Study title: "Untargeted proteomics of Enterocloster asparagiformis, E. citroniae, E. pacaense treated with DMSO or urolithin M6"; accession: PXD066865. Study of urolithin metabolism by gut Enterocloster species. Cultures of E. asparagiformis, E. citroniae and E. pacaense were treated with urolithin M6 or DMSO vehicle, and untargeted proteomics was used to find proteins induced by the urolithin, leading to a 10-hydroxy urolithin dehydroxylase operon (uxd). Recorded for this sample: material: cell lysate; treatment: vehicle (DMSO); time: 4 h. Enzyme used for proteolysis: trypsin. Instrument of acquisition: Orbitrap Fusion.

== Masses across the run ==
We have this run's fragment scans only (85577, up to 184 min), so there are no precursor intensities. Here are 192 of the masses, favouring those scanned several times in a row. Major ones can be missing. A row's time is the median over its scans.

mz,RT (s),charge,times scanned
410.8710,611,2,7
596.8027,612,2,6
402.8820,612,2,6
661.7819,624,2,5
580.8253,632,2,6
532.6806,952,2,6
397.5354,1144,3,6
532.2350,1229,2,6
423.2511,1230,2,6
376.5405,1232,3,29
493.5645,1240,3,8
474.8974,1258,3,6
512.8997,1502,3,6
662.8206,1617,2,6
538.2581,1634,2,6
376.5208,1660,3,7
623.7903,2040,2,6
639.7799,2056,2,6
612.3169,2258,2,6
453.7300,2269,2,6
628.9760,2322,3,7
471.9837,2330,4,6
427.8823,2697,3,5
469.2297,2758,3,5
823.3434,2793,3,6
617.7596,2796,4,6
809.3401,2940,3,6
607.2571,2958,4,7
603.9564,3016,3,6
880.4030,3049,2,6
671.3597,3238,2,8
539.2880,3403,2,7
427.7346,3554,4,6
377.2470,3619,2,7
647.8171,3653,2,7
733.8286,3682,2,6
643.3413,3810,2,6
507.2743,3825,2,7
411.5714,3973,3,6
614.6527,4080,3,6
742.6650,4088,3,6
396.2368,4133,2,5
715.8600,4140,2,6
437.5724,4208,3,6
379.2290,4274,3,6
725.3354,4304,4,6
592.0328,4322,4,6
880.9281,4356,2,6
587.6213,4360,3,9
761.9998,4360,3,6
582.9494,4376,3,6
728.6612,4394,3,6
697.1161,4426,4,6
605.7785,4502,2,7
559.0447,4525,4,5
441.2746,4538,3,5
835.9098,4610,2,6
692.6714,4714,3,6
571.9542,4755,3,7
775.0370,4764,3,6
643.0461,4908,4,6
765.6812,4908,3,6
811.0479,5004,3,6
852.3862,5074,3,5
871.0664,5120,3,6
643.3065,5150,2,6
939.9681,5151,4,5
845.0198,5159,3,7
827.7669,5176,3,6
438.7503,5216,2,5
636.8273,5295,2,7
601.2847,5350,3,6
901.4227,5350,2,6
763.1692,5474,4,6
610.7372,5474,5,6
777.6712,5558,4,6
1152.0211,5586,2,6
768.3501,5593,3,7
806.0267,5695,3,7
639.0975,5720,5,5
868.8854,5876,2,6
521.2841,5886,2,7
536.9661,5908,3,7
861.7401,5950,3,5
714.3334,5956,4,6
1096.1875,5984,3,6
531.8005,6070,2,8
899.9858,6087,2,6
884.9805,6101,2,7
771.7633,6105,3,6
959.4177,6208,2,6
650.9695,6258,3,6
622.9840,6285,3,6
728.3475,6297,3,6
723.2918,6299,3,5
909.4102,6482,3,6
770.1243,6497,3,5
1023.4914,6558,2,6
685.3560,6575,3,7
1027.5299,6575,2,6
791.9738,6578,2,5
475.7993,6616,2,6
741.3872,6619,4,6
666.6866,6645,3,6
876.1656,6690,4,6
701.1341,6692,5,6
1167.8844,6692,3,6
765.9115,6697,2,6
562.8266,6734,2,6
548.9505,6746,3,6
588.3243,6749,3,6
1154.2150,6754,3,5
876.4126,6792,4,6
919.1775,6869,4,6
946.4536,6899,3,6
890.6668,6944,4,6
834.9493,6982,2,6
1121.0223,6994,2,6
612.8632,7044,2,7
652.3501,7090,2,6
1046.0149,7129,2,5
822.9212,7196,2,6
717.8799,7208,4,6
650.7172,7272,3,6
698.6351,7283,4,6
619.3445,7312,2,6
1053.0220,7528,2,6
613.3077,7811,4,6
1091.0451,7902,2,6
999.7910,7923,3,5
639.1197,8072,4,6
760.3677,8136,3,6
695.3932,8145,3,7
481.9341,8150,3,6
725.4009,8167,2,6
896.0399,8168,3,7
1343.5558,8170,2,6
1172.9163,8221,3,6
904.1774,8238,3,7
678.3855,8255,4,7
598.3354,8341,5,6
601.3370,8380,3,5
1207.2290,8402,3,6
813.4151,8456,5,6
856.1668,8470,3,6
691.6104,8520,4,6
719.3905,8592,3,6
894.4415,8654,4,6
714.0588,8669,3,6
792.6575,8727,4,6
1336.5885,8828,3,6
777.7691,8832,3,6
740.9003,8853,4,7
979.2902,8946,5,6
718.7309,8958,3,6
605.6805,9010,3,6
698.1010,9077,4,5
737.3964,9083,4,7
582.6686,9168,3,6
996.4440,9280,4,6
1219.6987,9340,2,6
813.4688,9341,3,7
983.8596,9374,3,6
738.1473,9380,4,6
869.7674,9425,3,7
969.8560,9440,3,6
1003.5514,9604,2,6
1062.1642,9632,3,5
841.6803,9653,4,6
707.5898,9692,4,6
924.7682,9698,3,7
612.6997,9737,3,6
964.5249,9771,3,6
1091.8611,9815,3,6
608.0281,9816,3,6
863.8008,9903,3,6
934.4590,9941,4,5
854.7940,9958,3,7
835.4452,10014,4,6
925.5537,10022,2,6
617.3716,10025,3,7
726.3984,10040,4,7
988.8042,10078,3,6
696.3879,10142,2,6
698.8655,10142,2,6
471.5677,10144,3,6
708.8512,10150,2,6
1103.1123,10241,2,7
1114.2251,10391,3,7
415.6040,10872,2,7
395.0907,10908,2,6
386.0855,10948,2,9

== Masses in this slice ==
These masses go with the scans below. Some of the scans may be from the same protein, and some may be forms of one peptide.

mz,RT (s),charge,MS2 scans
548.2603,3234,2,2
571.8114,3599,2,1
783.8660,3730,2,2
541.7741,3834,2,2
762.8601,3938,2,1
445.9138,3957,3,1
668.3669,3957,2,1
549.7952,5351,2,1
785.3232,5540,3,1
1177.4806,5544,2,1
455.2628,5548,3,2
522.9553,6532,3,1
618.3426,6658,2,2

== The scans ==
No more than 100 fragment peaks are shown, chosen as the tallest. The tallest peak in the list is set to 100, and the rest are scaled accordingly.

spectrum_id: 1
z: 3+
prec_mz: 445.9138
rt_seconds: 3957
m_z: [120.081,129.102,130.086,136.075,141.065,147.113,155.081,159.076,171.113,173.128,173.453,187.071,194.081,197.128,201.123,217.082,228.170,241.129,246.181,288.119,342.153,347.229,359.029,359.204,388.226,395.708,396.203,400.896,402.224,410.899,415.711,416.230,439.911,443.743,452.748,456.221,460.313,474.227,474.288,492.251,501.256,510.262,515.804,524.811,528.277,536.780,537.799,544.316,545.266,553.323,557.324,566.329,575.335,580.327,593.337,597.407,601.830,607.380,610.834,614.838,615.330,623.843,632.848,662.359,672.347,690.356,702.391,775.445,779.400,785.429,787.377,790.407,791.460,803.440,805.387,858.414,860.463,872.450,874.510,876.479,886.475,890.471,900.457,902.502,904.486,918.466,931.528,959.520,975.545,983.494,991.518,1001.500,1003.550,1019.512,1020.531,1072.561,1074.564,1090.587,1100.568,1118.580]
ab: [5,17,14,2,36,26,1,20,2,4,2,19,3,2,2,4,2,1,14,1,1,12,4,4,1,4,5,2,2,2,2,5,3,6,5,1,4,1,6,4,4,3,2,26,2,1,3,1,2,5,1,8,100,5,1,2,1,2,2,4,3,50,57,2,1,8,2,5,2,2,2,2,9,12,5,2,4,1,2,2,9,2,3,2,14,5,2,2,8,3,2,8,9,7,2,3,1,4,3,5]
Match: ADTTRPSFITVK (confidence 0.99)
From: Transketolase (tkt, A0A3E2VJ47, Enterocloster citroniae)
Labelled peaks:
120.08 imm(F)
129.10 y1-H2O
130.09 y1-NH3
147.11 y1
159.08 a2
173.13 internal TV-CO
187.07 b2
201.12 internal TV
217.08 internal DT
228.17 y2-H2O
246.18 y2
288.12 b3
347.23 y3
359.20 internal TTR
439.91 prec-H2O+++
460.31 y4
474.23 internal DTTR
474.29 y8++
515.80 y9-H2O++
524.81 y9++
545.27 b5
566.33 y10-H2O++
575.34 y10++
607.38 y5
623.84 y11-H2O++
632.85 y11++
791.46 y7
858.41 b8-H2O

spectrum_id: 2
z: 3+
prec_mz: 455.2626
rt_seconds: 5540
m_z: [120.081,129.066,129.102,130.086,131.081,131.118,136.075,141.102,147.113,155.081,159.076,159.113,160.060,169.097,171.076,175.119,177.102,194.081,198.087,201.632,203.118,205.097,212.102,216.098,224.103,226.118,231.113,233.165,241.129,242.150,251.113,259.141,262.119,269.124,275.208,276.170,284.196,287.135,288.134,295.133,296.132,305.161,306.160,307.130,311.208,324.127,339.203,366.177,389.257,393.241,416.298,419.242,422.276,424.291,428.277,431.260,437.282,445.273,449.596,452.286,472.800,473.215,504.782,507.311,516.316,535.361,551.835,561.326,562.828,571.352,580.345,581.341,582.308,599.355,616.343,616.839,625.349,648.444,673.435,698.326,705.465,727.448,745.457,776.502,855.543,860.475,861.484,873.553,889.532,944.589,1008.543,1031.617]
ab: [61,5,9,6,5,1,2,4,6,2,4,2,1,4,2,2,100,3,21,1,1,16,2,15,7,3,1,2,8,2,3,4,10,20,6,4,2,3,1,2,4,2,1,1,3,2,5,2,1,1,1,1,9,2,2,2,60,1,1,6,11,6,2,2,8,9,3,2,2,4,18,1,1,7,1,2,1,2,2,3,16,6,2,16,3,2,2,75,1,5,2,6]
Match: GFGASAPAGLLFKK (confidence 0.99)
From: a variant or close relative of Transketolase (tkt, A0A3E2VJ47, Enterocloster citroniae)
Labelled peaks:
120.08 imm(F)
129.07 internal GA
129.10 y1-H2O
130.09 y1-NH3
131.08 internal AS-CO
141.10 internal AP-CO
147.11 y1
159.08 internal AS
169.10 internal AP
177.10 a2
198.09 internal GAS-H2O
205.10 b2
216.10 internal GAS
226.12 internal PAG
242.15 internal AGL
262.12 b3
275.21 y2
276.17 internal FK
284.20 internal GLL
287.14 internal GASA
339.20 internal PAGL
389.26 internal LFK
422.28 y3
437.28 y8++
452.29 internal PAGLL
472.80 y9++
473.22 b6-H2O
507.31 y10-H2O++
516.32 y10++
535.36 y4
551.84 y11++
580.35 y12++
599.36 internal PAGLLF
648.44 y5
698.33 b9-H2O
705.47 y6
776.50 y7
873.55 y8
944.59 y9
1031.62 y10

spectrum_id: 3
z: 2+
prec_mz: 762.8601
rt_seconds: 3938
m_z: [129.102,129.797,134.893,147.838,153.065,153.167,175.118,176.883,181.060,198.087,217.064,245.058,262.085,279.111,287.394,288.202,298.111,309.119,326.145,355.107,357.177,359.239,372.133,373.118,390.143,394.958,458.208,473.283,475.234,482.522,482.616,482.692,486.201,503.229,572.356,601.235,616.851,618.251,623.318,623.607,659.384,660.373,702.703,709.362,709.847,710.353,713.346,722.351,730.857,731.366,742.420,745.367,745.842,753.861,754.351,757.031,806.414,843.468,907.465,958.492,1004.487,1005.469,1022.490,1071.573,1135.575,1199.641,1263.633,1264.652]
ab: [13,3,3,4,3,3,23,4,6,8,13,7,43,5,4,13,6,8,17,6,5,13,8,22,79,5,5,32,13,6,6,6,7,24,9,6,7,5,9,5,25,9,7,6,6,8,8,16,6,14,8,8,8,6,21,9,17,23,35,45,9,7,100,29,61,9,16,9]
Match: M[Oxidation]NQIDTM[Oxidation]SVNAIR (confidence 0.99)
From: Transketolase (tkt, A0A3E2VJ47, Enterocloster citroniae)
Labelled peaks:
175.12 y1
198.09 b2-CH4SO
245.06 b2-NH3
262.09 b2
288.20 y2
326.15 b3-CH4SO
357.18 internal QID
359.24 y3
372.13 b3-H2O
373.12 b3-NH3
390.14 b3
473.28 y4
475.23 a4
486.20 b4-NH3
503.23 b4
572.36 y5
618.25 b5
623.32 y11-H2O++
659.38 y6
730.86 prec-CH4SO++
742.42 y7-CH4SO
753.86 prec-H2O++
754.35 prec-NH3++
806.41 y7
843.47 y8-CH4SO
907.47 y8
958.49 y9-CH4SO
1004.49 y9-H2O
1005.47 y9-NH3
1022.49 y9
1071.57 y10-CH4SO
1135.58 y10
1199.64 y11-CH4SO
1263.63 y11

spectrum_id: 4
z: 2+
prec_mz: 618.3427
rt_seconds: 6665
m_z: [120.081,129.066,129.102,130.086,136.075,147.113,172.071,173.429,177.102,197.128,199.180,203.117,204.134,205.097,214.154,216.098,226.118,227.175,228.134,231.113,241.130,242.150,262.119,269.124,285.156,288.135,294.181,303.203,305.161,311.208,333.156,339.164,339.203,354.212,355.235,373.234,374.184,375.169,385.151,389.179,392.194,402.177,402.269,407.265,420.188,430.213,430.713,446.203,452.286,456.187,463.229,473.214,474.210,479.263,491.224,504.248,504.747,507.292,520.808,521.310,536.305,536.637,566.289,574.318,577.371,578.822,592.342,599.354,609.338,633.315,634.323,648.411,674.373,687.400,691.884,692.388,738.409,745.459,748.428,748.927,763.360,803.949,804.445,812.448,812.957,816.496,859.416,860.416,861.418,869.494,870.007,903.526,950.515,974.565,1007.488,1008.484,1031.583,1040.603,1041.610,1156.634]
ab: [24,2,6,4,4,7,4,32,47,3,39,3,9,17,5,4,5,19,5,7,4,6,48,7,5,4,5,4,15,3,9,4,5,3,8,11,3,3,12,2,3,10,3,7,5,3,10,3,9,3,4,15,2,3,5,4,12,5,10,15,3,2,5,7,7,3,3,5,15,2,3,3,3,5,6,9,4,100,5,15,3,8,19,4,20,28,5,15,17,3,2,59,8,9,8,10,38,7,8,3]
Compared with scan 2, this peptide measures about 128.10 Da lighter. Recurring here: that scan's b2, b3 and y1. Moved by the same mass: scan 2's y3 to 294.18 (y2 here), y4 to 407.27 (y3 here), y6 to 577.37 (y5 here), y7 to 648.41 (y6 here), y8 to 745.46 (y7 here).
Match: GFGASAPAGLLFK (confidence 0.99)
From: a variant or close relative of Transketolase (tkt, A0A3E2VJ47, Enterocloster citroniae)
Labelled peaks:
120.08 imm(F)
129.07 internal GA
129.10 y1-H2O
130.09 y1-NH3
147.11 y1
177.10 a2
199.18 internal LL-CO
205.10 b2
216.10 internal GAS
226.12 internal PAG
227.18 internal LL
242.15 internal AGL
262.12 b3
294.18 y2
305.16 a4
333.16 b4
339.20 internal PAGL
355.24 internal AGLL
373.23 y7++
392.19 a5
402.18 b5-H2O
407.27 y3
420.19 b5
452.29 internal PAGLL
463.23 a6
473.21 b6-H2O
491.22 b6
507.29 y11-H2O++
577.37 y5
599.35 internal PAGLLF
609.34 prec-H2O++
648.41 y6
745.46 y7
816.50 y8
903.53 y9
974.57 y10
1031.58 y11

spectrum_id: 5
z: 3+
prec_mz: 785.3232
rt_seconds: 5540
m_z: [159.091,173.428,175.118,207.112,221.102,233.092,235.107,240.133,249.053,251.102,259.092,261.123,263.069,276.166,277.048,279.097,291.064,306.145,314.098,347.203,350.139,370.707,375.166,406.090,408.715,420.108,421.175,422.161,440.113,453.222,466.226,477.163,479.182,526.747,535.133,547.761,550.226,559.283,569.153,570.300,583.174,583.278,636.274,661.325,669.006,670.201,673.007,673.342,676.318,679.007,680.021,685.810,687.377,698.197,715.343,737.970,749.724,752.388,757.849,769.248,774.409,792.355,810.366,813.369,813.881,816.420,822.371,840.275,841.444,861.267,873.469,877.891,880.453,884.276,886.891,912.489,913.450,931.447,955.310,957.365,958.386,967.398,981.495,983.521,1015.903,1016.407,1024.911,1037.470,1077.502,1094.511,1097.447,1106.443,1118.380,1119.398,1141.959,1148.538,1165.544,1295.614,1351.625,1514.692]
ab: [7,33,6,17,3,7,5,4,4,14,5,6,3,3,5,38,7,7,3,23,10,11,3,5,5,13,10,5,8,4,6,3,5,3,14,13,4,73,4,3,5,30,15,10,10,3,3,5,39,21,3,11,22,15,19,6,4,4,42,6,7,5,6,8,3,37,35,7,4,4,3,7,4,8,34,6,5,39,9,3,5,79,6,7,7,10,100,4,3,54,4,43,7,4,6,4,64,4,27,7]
Match: AAYDC[+58.0055]EEYWAYDEKPDATR (confidence 0.90)
From: a variant or close relative of Transketolase (tkt, A0A3E2VJ47, Enterocloster citroniae)
Labelled peaks:
159.09 imm(W)
175.12 y1
207.11 internal AY-CO
235.11 internal AY
249.05 internal DC[+58.0055]-CO
251.10 internal YD-CO
259.09 internal EE
263.07 internal C[+58.0055]E-CO
276.17 y2
277.05 internal DC[+58.0055]
279.10 internal YD
291.06 internal C[+58.0055]E
306.15 b3
347.20 y3
406.09 internal DC[+58.0055]E
408.72 y7++
420.11 internal C[+58.0055]EE
421.18 b4
440.11 internal YDC[+58.0055]
466.23 y8++
535.13 internal DC[+58.0055]EE
547.76 y9++
550.23 internal EYWA
559.28 y5
569.15 internal YDC[+58.0055]E
583.17 internal C[+58.0055]EEY
583.28 y10++
676.32 y11++
687.38 y6
757.85 y12++
813.37 y13-H2O++
816.42 y7
822.37 y13++
840.28 b7
877.89 y14-H2O++
886.89 y14++
931.45 y8
958.39 y15-H2O++
967.40 y15++
1015.90 y16-H2O++
1016.41 y16-NH3++
1024.91 y16++
1094.51 y9
1097.45 y17-H2O++
1106.44 y17++
1141.96 y18++
1165.54 y10
1351.63 y11
1514.69 y12

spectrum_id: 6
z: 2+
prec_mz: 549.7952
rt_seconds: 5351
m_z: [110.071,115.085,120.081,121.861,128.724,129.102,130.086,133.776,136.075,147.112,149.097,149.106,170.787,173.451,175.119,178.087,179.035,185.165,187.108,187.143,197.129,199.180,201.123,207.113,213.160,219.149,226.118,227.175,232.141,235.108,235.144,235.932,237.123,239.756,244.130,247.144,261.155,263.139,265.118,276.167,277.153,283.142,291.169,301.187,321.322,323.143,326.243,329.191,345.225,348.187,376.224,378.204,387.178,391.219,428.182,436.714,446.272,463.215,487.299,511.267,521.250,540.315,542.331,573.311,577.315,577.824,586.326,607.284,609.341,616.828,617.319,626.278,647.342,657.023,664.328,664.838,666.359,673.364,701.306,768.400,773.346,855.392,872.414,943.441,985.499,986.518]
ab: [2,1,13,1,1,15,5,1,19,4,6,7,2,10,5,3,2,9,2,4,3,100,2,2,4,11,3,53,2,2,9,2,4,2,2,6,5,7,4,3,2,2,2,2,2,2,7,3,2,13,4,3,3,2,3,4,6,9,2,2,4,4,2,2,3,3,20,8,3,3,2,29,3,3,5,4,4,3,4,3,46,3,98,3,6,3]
Match: LIVFYDSNK (confidence 0.99)
From: a variant or close relative of Transketolase (tkt, A0A3E2VJ47, Enterocloster citroniae)
Labelled peaks:
120.08 imm(F)
129.10 y1-H2O
130.09 y1-NH3
136.08 imm(Y)
147.11 y1
185.17 internal IV-CO
199.18 a2
213.16 internal IV
219.15 internal VF-CO
227.18 b2
244.13 y2-NH3
247.14 internal VF
261.16 y2
326.24 b3
348.19 y3
387.18 y6++
436.71 y7++
463.22 y4
626.28 y5
773.35 y6
855.39 y7-NH3
872.41 y7
985.50 y8

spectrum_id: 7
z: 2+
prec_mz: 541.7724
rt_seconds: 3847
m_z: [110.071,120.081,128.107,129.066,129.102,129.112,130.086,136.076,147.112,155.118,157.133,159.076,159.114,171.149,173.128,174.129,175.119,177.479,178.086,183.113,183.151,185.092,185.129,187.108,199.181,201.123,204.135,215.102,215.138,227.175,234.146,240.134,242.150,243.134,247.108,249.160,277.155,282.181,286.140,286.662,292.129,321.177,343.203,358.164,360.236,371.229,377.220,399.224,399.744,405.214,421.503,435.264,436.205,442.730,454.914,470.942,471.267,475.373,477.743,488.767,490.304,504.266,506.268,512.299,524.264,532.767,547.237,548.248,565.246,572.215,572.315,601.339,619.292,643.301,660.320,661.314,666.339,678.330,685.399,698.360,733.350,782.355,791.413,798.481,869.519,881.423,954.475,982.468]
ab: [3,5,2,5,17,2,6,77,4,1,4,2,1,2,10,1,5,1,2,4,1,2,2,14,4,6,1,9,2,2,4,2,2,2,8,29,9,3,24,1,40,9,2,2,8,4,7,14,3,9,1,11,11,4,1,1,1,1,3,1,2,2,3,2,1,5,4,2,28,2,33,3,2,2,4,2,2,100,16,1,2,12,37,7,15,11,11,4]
Match: GAYILEDSSK (confidence 0.99)
From: a variant or close relative of Transketolase (tkt, A0A3E2VJ47, Enterocloster citroniae)
Labelled peaks:
129.07 b2
129.10 y1-H2O
130.09 y1-NH3
136.08 imm(Y)
147.11 y1
199.18 internal IL-CO
215.14 internal LE-CO
227.18 internal IL
234.15 y2
243.13 internal LE
249.16 internal YI-CO
277.16 internal YI
292.13 b3
321.18 y3
358.16 internal LED
377.22 a4
405.21 b4
436.21 y4
477.74 y8++
532.77 prec-H2O++
547.24 y5-H2O
565.25 y5
660.32 y6-H2O
678.33 y6
791.41 y7
954.48 y8
Probable co-eluting peptide: VTVYDEVEK/2 at m/z 541.27, with b2 201.12, y4 504.27, y5 619.29, y6 782.36, y7 881.42, y8 982.47

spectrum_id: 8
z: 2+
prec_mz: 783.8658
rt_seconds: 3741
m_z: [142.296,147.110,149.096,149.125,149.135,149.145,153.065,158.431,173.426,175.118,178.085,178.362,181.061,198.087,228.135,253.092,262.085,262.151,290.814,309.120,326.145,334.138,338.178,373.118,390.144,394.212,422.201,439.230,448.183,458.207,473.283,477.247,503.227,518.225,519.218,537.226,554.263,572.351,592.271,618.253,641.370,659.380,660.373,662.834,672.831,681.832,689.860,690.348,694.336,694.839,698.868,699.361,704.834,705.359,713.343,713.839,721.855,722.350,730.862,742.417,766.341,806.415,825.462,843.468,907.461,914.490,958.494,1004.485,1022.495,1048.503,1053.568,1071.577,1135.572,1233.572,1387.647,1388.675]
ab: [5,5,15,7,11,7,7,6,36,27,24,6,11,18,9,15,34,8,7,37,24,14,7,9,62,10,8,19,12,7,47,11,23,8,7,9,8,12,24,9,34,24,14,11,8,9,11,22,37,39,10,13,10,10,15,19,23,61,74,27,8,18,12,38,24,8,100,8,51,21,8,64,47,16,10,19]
Compared with scan 3, the neutral mass is about 42.01 Da heavier. The peaks in common include that scan's y1, y4, y5, y6, y7, y8, y9 and y10.
Match: [Acetyl]-M[Oxidation]NQIDTM[Oxidation]SVNAIR (confidence 0.99)
From: Transketolase (tkt, A0A3E2VJ47, Enterocloster citroniae)
Labelled peaks:
175.12 y1
473.28 y4
572.35 y5
641.37 y6-H2O
659.38 y6
742.42 y7-CH4SO
806.42 y7
843.47 y8-CH4SO
907.46 y8
958.49 y9-CH4SO
1004.49 y9-H2O
1022.50 y9
1071.58 y10-CH4SO
1135.57 y10

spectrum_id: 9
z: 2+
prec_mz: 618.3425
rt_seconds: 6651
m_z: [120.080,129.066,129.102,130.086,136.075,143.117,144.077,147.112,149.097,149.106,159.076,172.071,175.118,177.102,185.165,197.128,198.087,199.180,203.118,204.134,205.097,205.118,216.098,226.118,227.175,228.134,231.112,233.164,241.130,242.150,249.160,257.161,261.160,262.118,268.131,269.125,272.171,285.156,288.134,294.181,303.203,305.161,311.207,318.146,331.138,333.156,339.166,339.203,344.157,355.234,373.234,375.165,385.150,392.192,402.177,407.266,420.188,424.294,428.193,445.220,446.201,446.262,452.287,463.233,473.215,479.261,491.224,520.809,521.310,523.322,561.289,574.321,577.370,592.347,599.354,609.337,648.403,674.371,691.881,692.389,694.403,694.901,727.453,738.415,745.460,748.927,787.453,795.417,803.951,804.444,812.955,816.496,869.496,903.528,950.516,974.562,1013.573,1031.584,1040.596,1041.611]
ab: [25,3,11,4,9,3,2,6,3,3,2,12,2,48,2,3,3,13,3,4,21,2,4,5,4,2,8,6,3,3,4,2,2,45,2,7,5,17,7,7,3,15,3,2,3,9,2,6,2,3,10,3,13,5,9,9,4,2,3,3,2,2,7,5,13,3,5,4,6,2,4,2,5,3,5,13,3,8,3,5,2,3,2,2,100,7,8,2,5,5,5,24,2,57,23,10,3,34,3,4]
Same precursor as scan 4 and at about the same time. Shared peaks include scan 4's y5, y6, y7, y7++, y8, y9, y10 and y11.
Match: GFGASAPAGLLFK (confidence 0.99)
From: a variant or close relative of Transketolase (tkt, A0A3E2VJ47, Enterocloster citroniae)
Labelled peaks:
120.08 imm(F)
129.07 internal GA
129.10 y1-H2O
130.09 y1-NH3
147.11 y1
159.08 internal AS
177.10 a2
198.09 internal GAS-H2O
199.18 internal LL-CO
205.10 b2
216.10 internal GAS
226.12 internal PAG
227.18 internal LL
233.16 internal LF-CO
242.15 internal AGL
261.16 internal LF
262.12 b3
294.18 y2
305.16 a4
333.16 b4
339.20 internal PAGL
355.23 internal AGLL
373.23 y7++
392.19 a5
402.18 b5-H2O
407.27 y3
420.19 b5
452.29 internal PAGLL
463.23 a6
473.22 b6-H2O
491.22 b6
577.37 y5
599.35 internal PAGLLF
609.34 prec-H2O++
648.40 y6
745.46 y7
816.50 y8
903.53 y9
974.56 y10
1013.57 y11-H2O
1031.58 y11

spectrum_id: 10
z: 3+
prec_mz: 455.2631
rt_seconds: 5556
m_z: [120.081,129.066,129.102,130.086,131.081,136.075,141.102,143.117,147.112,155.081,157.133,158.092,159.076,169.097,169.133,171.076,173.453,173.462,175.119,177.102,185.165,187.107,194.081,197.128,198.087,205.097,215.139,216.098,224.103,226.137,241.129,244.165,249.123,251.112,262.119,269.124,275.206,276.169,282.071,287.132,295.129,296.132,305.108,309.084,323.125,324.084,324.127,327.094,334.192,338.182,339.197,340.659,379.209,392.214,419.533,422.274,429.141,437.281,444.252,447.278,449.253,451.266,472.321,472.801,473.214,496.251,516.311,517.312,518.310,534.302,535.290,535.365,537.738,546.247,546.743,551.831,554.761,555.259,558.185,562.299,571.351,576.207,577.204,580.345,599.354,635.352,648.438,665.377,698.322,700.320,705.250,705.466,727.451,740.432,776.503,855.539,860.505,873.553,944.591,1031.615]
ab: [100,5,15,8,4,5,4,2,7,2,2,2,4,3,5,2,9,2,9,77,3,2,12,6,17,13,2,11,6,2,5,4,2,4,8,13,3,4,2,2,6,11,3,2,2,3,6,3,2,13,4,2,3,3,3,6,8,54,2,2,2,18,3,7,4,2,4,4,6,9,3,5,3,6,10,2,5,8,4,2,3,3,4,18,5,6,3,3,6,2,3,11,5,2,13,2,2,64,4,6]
The same precursor as scan 2 and at about the same time. Shared peaks include scan 2's y8, y8++, y9, y9++, y10, y10++, y11++ and y12++.
Match: GFGASAPAGLLFKK (confidence 0.99)
From: a variant or close relative of Transketolase (tkt, A0A3E2VJ47, Enterocloster citroniae)
Labelled peaks:
120.08 imm(F)
129.07 internal GA
129.10 y1-H2O
130.09 y1-NH3
131.08 internal AS-CO
141.10 internal AP-CO
147.11 y1
159.08 internal AS
169.10 internal AP
177.10 a2
198.09 internal GAS-H2O
205.10 b2
216.10 internal GAS
262.12 b3
275.21 y2
276.17 internal FK
287.13 internal GASA
422.27 y3
437.28 y8++
449.25 prec-H2O+++
472.80 y9++
473.21 b6-H2O
516.31 y10++
535.37 y4
551.83 y11++
580.35 y12++
599.35 internal PAGLLF
648.44 y5
698.32 b9-H2O
705.47 y6
776.50 y7
873.55 y8
944.59 y9
1031.62 y10

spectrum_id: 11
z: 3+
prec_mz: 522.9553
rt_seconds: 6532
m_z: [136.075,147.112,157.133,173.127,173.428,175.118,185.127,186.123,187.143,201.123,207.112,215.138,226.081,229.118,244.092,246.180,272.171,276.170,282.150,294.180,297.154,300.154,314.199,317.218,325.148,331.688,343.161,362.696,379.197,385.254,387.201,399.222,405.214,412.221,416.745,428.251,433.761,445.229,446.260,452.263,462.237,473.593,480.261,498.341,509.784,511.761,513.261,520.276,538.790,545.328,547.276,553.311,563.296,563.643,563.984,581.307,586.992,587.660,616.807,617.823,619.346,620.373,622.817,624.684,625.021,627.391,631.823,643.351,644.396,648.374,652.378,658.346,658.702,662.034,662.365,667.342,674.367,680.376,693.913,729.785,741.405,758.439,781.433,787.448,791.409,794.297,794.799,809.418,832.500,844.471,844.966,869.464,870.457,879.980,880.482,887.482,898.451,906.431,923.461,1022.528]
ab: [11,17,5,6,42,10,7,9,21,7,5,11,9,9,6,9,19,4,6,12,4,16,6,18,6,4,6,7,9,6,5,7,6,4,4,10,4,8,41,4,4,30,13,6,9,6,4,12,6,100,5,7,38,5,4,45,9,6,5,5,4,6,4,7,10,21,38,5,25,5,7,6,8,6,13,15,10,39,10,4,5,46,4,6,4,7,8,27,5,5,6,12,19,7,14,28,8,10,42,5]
Match: KFGFTVENVVEAVK (confidence 0.99)
From: a variant or close relative of Transketolase (tkt, A0A3E2VJ47, Enterocloster citroniae)
Labelled peaks:
147.11 y1
173.13 internal TV-CO
201.12 internal TV
226.08 internal EN-H2O
229.12 internal VE
244.09 internal EN
246.18 y2
276.17 b2
282.15 b5-H2O++
300.15 internal VEA
317.22 y3
325.15 internal VEN-H2O
331.69 b6-H2O++
343.16 internal VEN
399.22 internal VVEA
405.21 b7++
428.25 y4-H2O
446.26 y4
452.26 a4
462.24 b8++
480.26 b4
545.33 y5
553.31 a5
563.30 b5-H2O
581.31 b5
644.40 y6
652.38 a6
662.37 b6-H2O
680.38 b6
758.44 y7
791.41 b7-H2O
809.42 b7
869.46 y8-H2O
870.46 y8-NH3
887.48 y8
906.43 b8-NH3
923.46 b8
1022.53 b9

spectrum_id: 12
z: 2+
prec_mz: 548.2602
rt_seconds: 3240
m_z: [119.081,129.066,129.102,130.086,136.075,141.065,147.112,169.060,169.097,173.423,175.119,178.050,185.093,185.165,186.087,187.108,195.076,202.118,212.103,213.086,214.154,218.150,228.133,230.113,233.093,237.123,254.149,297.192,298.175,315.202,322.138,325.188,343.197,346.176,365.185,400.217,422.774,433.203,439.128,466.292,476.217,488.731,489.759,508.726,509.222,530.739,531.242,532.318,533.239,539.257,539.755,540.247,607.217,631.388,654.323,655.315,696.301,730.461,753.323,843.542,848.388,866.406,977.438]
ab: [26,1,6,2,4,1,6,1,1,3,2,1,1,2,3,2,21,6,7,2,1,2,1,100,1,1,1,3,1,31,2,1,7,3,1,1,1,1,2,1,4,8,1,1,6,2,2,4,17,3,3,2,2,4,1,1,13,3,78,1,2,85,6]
Match: TQIGYGC[+58.0055]PAK (confidence 0.90)
From: Transketolase (tkt, A0A3E2VJ47, Enterocloster citroniae)
Labelled peaks:
129.10 y1-H2O
130.09 y1-NH3
136.08 imm(Y)
147.11 y1
169.10 internal PA
202.12 a2
212.10 b2-H2O
213.09 b2-NH3
218.15 y2
230.11 b2
297.19 y3-H2O
298.18 y3-NH3
315.20 y3
325.19 b3-H2O
343.20 b3
400.22 b4
439.13 internal GYGC[+58.0055]
476.22 y4
533.24 y5
539.26 prec-H2O++
539.76 prec-H2O++ isotope
696.30 y6
753.32 y7
866.41 y8
977.44 y9-NH3

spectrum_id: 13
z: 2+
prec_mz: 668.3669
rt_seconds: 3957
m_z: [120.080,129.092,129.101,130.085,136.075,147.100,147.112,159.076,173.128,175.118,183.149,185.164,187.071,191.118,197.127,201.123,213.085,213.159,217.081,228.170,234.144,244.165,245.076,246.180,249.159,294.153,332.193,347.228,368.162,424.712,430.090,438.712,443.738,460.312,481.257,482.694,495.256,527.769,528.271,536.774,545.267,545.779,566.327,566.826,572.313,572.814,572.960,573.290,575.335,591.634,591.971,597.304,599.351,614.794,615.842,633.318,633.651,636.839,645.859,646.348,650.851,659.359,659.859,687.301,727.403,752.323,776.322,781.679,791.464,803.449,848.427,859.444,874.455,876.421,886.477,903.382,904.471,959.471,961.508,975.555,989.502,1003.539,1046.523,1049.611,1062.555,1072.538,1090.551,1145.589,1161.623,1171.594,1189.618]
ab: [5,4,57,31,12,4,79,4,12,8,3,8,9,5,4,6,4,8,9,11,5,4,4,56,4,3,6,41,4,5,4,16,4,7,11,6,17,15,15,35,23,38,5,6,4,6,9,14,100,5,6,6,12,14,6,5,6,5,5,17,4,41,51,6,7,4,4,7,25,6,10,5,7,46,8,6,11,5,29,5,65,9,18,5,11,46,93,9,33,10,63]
Same neutral mass as scan 1, at another charge and at about the same time. Recurring here: that scan's b2, b5, y1, y2, y3, y4, y7 and y10++.
Match: ADTTRPSFITVK (confidence 0.99)
From: Transketolase (tkt, A0A3E2VJ47, Enterocloster citroniae)
Labelled peaks:
120.08 imm(F)
129.10 y1-H2O
130.09 y1-NH3
147.11 y1
159.08 a2
173.13 internal TV-CO
187.07 b2
201.12 internal TV
217.08 internal DT
228.17 y2-H2O
246.18 y2
347.23 y3
438.71 b8++
460.31 y4
495.26 b9++
536.77 b10-H2O++
545.27 b5
545.78 b10++
566.33 y10-H2O++
566.83 y10-NH3++
575.34 y10++
659.36 prec-H2O++
659.86 prec-NH3++
791.46 y7
848.43 a8
876.42 b8
961.51 a9
989.50 b9
1062.56 a10
1072.54 b10-H2O
1090.55 b10
1161.62 a11
1189.62 b11

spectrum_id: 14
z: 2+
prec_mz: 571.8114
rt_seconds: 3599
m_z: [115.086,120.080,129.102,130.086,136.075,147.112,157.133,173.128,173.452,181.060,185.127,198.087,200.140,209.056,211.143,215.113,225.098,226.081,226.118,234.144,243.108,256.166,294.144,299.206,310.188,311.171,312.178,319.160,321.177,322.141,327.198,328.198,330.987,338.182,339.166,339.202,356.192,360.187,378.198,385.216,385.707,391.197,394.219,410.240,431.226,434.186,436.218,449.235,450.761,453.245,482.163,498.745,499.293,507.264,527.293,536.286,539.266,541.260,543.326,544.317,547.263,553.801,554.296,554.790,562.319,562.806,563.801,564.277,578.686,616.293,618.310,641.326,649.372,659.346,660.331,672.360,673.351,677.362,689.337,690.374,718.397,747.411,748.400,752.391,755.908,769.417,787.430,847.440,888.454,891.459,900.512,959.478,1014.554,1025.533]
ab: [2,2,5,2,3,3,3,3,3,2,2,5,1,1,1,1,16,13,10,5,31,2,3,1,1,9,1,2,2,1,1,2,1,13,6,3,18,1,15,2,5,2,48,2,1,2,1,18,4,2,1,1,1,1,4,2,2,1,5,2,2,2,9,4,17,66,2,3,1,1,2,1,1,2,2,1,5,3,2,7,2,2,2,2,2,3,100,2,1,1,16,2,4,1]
Match: QNLPQLAGSSK (confidence 0.99)
From: a variant or close relative of Transketolase (tkt, A0A3E2VJ47, Enterocloster citroniae)
Labelled peaks:
129.10 y1-H2O
130.09 y1-NH3
147.11 y1
157.13 internal LA-CO
185.13 internal LA
211.14 internal LP
215.11 a2
225.10 b2-H2O
226.08 b2-NH3
226.12 internal PQ
234.14 y2
243.11 b2
321.18 y3
328.20 a3
338.18 b3-H2O
339.17 b3-NH3
339.20 internal LPQ
356.19 b3
360.19 y4-H2O
378.20 y4
385.22 y8-H2O++
385.71 y8-NH3++
394.22 y8++
410.24 internal PQLA
431.23 y5-H2O
436.22 b4-NH3
449.24 y5
450.76 y9++
453.25 b4
554.30 internal PQLAGS
562.32 y6
562.81 prec-H2O++
564.28 b5-NH3
672.36 y7-H2O
673.35 y7-NH3
677.36 b6-NH3
690.37 y7
747.41 b7-H2O
748.40 b7-NH3
769.42 y8-H2O
787.43 y8
891.46 b9-H2O
900.51 y9
1014.55 y10

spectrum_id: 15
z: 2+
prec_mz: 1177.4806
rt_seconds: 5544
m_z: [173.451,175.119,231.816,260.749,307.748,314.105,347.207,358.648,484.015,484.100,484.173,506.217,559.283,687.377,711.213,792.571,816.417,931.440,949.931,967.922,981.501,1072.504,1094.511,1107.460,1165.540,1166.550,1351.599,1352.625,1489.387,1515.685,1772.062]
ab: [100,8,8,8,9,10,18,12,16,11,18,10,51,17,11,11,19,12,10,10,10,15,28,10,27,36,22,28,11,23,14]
The same neutral mass as scan 5, at another charge and at about the same time. Shared peaks include scan 5's y1, y3, y5, y6, y7, y8, y9 and y10.
Match: AAYDC[+58.0055]EEYWAYDEKPDATR (confidence 0.90)
From: a variant or close relative of Transketolase (tkt, A0A3E2VJ47, Enterocloster citroniae)
Labelled peaks:
175.12 y1
347.21 y3
559.28 y5
687.38 y6
816.42 y7
931.44 y8
1094.51 y9
1165.54 y10
1166.55 y10 isotope

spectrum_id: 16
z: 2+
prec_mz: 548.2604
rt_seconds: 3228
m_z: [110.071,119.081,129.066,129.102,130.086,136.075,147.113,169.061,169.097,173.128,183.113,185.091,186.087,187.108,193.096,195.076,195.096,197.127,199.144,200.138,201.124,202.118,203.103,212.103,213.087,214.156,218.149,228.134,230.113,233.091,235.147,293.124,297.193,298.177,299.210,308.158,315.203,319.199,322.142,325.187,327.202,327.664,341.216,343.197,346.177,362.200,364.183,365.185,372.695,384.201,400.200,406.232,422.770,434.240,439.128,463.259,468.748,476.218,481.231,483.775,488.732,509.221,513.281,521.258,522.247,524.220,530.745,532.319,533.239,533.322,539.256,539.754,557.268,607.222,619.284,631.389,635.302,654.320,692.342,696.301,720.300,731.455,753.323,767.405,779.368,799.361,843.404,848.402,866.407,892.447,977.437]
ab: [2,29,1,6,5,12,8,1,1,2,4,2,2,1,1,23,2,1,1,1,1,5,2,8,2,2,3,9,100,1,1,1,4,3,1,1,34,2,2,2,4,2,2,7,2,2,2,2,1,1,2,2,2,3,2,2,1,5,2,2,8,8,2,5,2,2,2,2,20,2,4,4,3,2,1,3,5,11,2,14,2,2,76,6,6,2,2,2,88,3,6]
The same precursor as scan 12 and at about the same time. The peaks in common include that scan's y1, y2, y3, y4, y5, y6, y7 and y8.
Match: TQIGYGC[+58.0055]PAK (confidence 0.90)
From: Transketolase (tkt, A0A3E2VJ47, Enterocloster citroniae)
Labelled peaks:
129.10 y1-H2O
130.09 y1-NH3
136.08 imm(Y)
147.11 y1
169.10 internal PA
200.14 y2-H2O
201.12 y2-NH3
202.12 a2
212.10 b2-H2O
213.09 b2-NH3
218.15 y2
230.11 b2
297.19 y3-H2O
298.18 y3-NH3
315.20 y3
325.19 b3-H2O
343.20 b3
439.13 internal GYGC[+58.0055]
476.22 y4
533.24 y5
539.26 prec-H2O++
539.75 prec-H2O++ isotope
696.30 y6
753.32 y7
866.41 y8
977.44 y9-NH3

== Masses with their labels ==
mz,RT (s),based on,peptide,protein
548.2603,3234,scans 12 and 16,TQIGYGC[+58.0055]PAK,tkt
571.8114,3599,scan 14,QNLPQLAGSSK,a variant or close relative of tkt
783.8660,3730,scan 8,[Acetyl]-M[Oxidation]NQIDTM[Oxidation]SVNAIR,tkt
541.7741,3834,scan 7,GAYILEDSSK,a variant or close relative of tkt
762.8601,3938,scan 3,M[Oxidation]NQIDTM[Oxidation]SVNAIR,tkt
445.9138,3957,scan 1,ADTTRPSFITVK,tkt
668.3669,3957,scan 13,ADTTRPSFITVK,tkt
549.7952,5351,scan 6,LIVFYDSNK,a variant or close relative of tkt
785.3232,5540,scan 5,AAYDC[+58.0055]EEYWAYDEKPDATR,a variant or close relative of tkt
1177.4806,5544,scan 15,AAYDC[+58.0055]EEYWAYDEKPDATR,a variant or close relative of tkt
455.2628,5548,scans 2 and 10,GFGASAPAGLLFKK,a variant or close relative of tkt
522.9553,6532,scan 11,KFGFTVENVVEAVK,a variant or close relative of tkt
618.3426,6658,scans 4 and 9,GFGASAPAGLLFK,a variant or close relative of tkt

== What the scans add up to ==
- Scans 1, 2, 3, 4, 5, 6, 7, 8, 9, 10, 11, 12, 13, 14, 15 and 16: 10 peptides of Transketolase (tkt, A0A3E2VJ47, Enterocloster citroniae) or of its close relatives.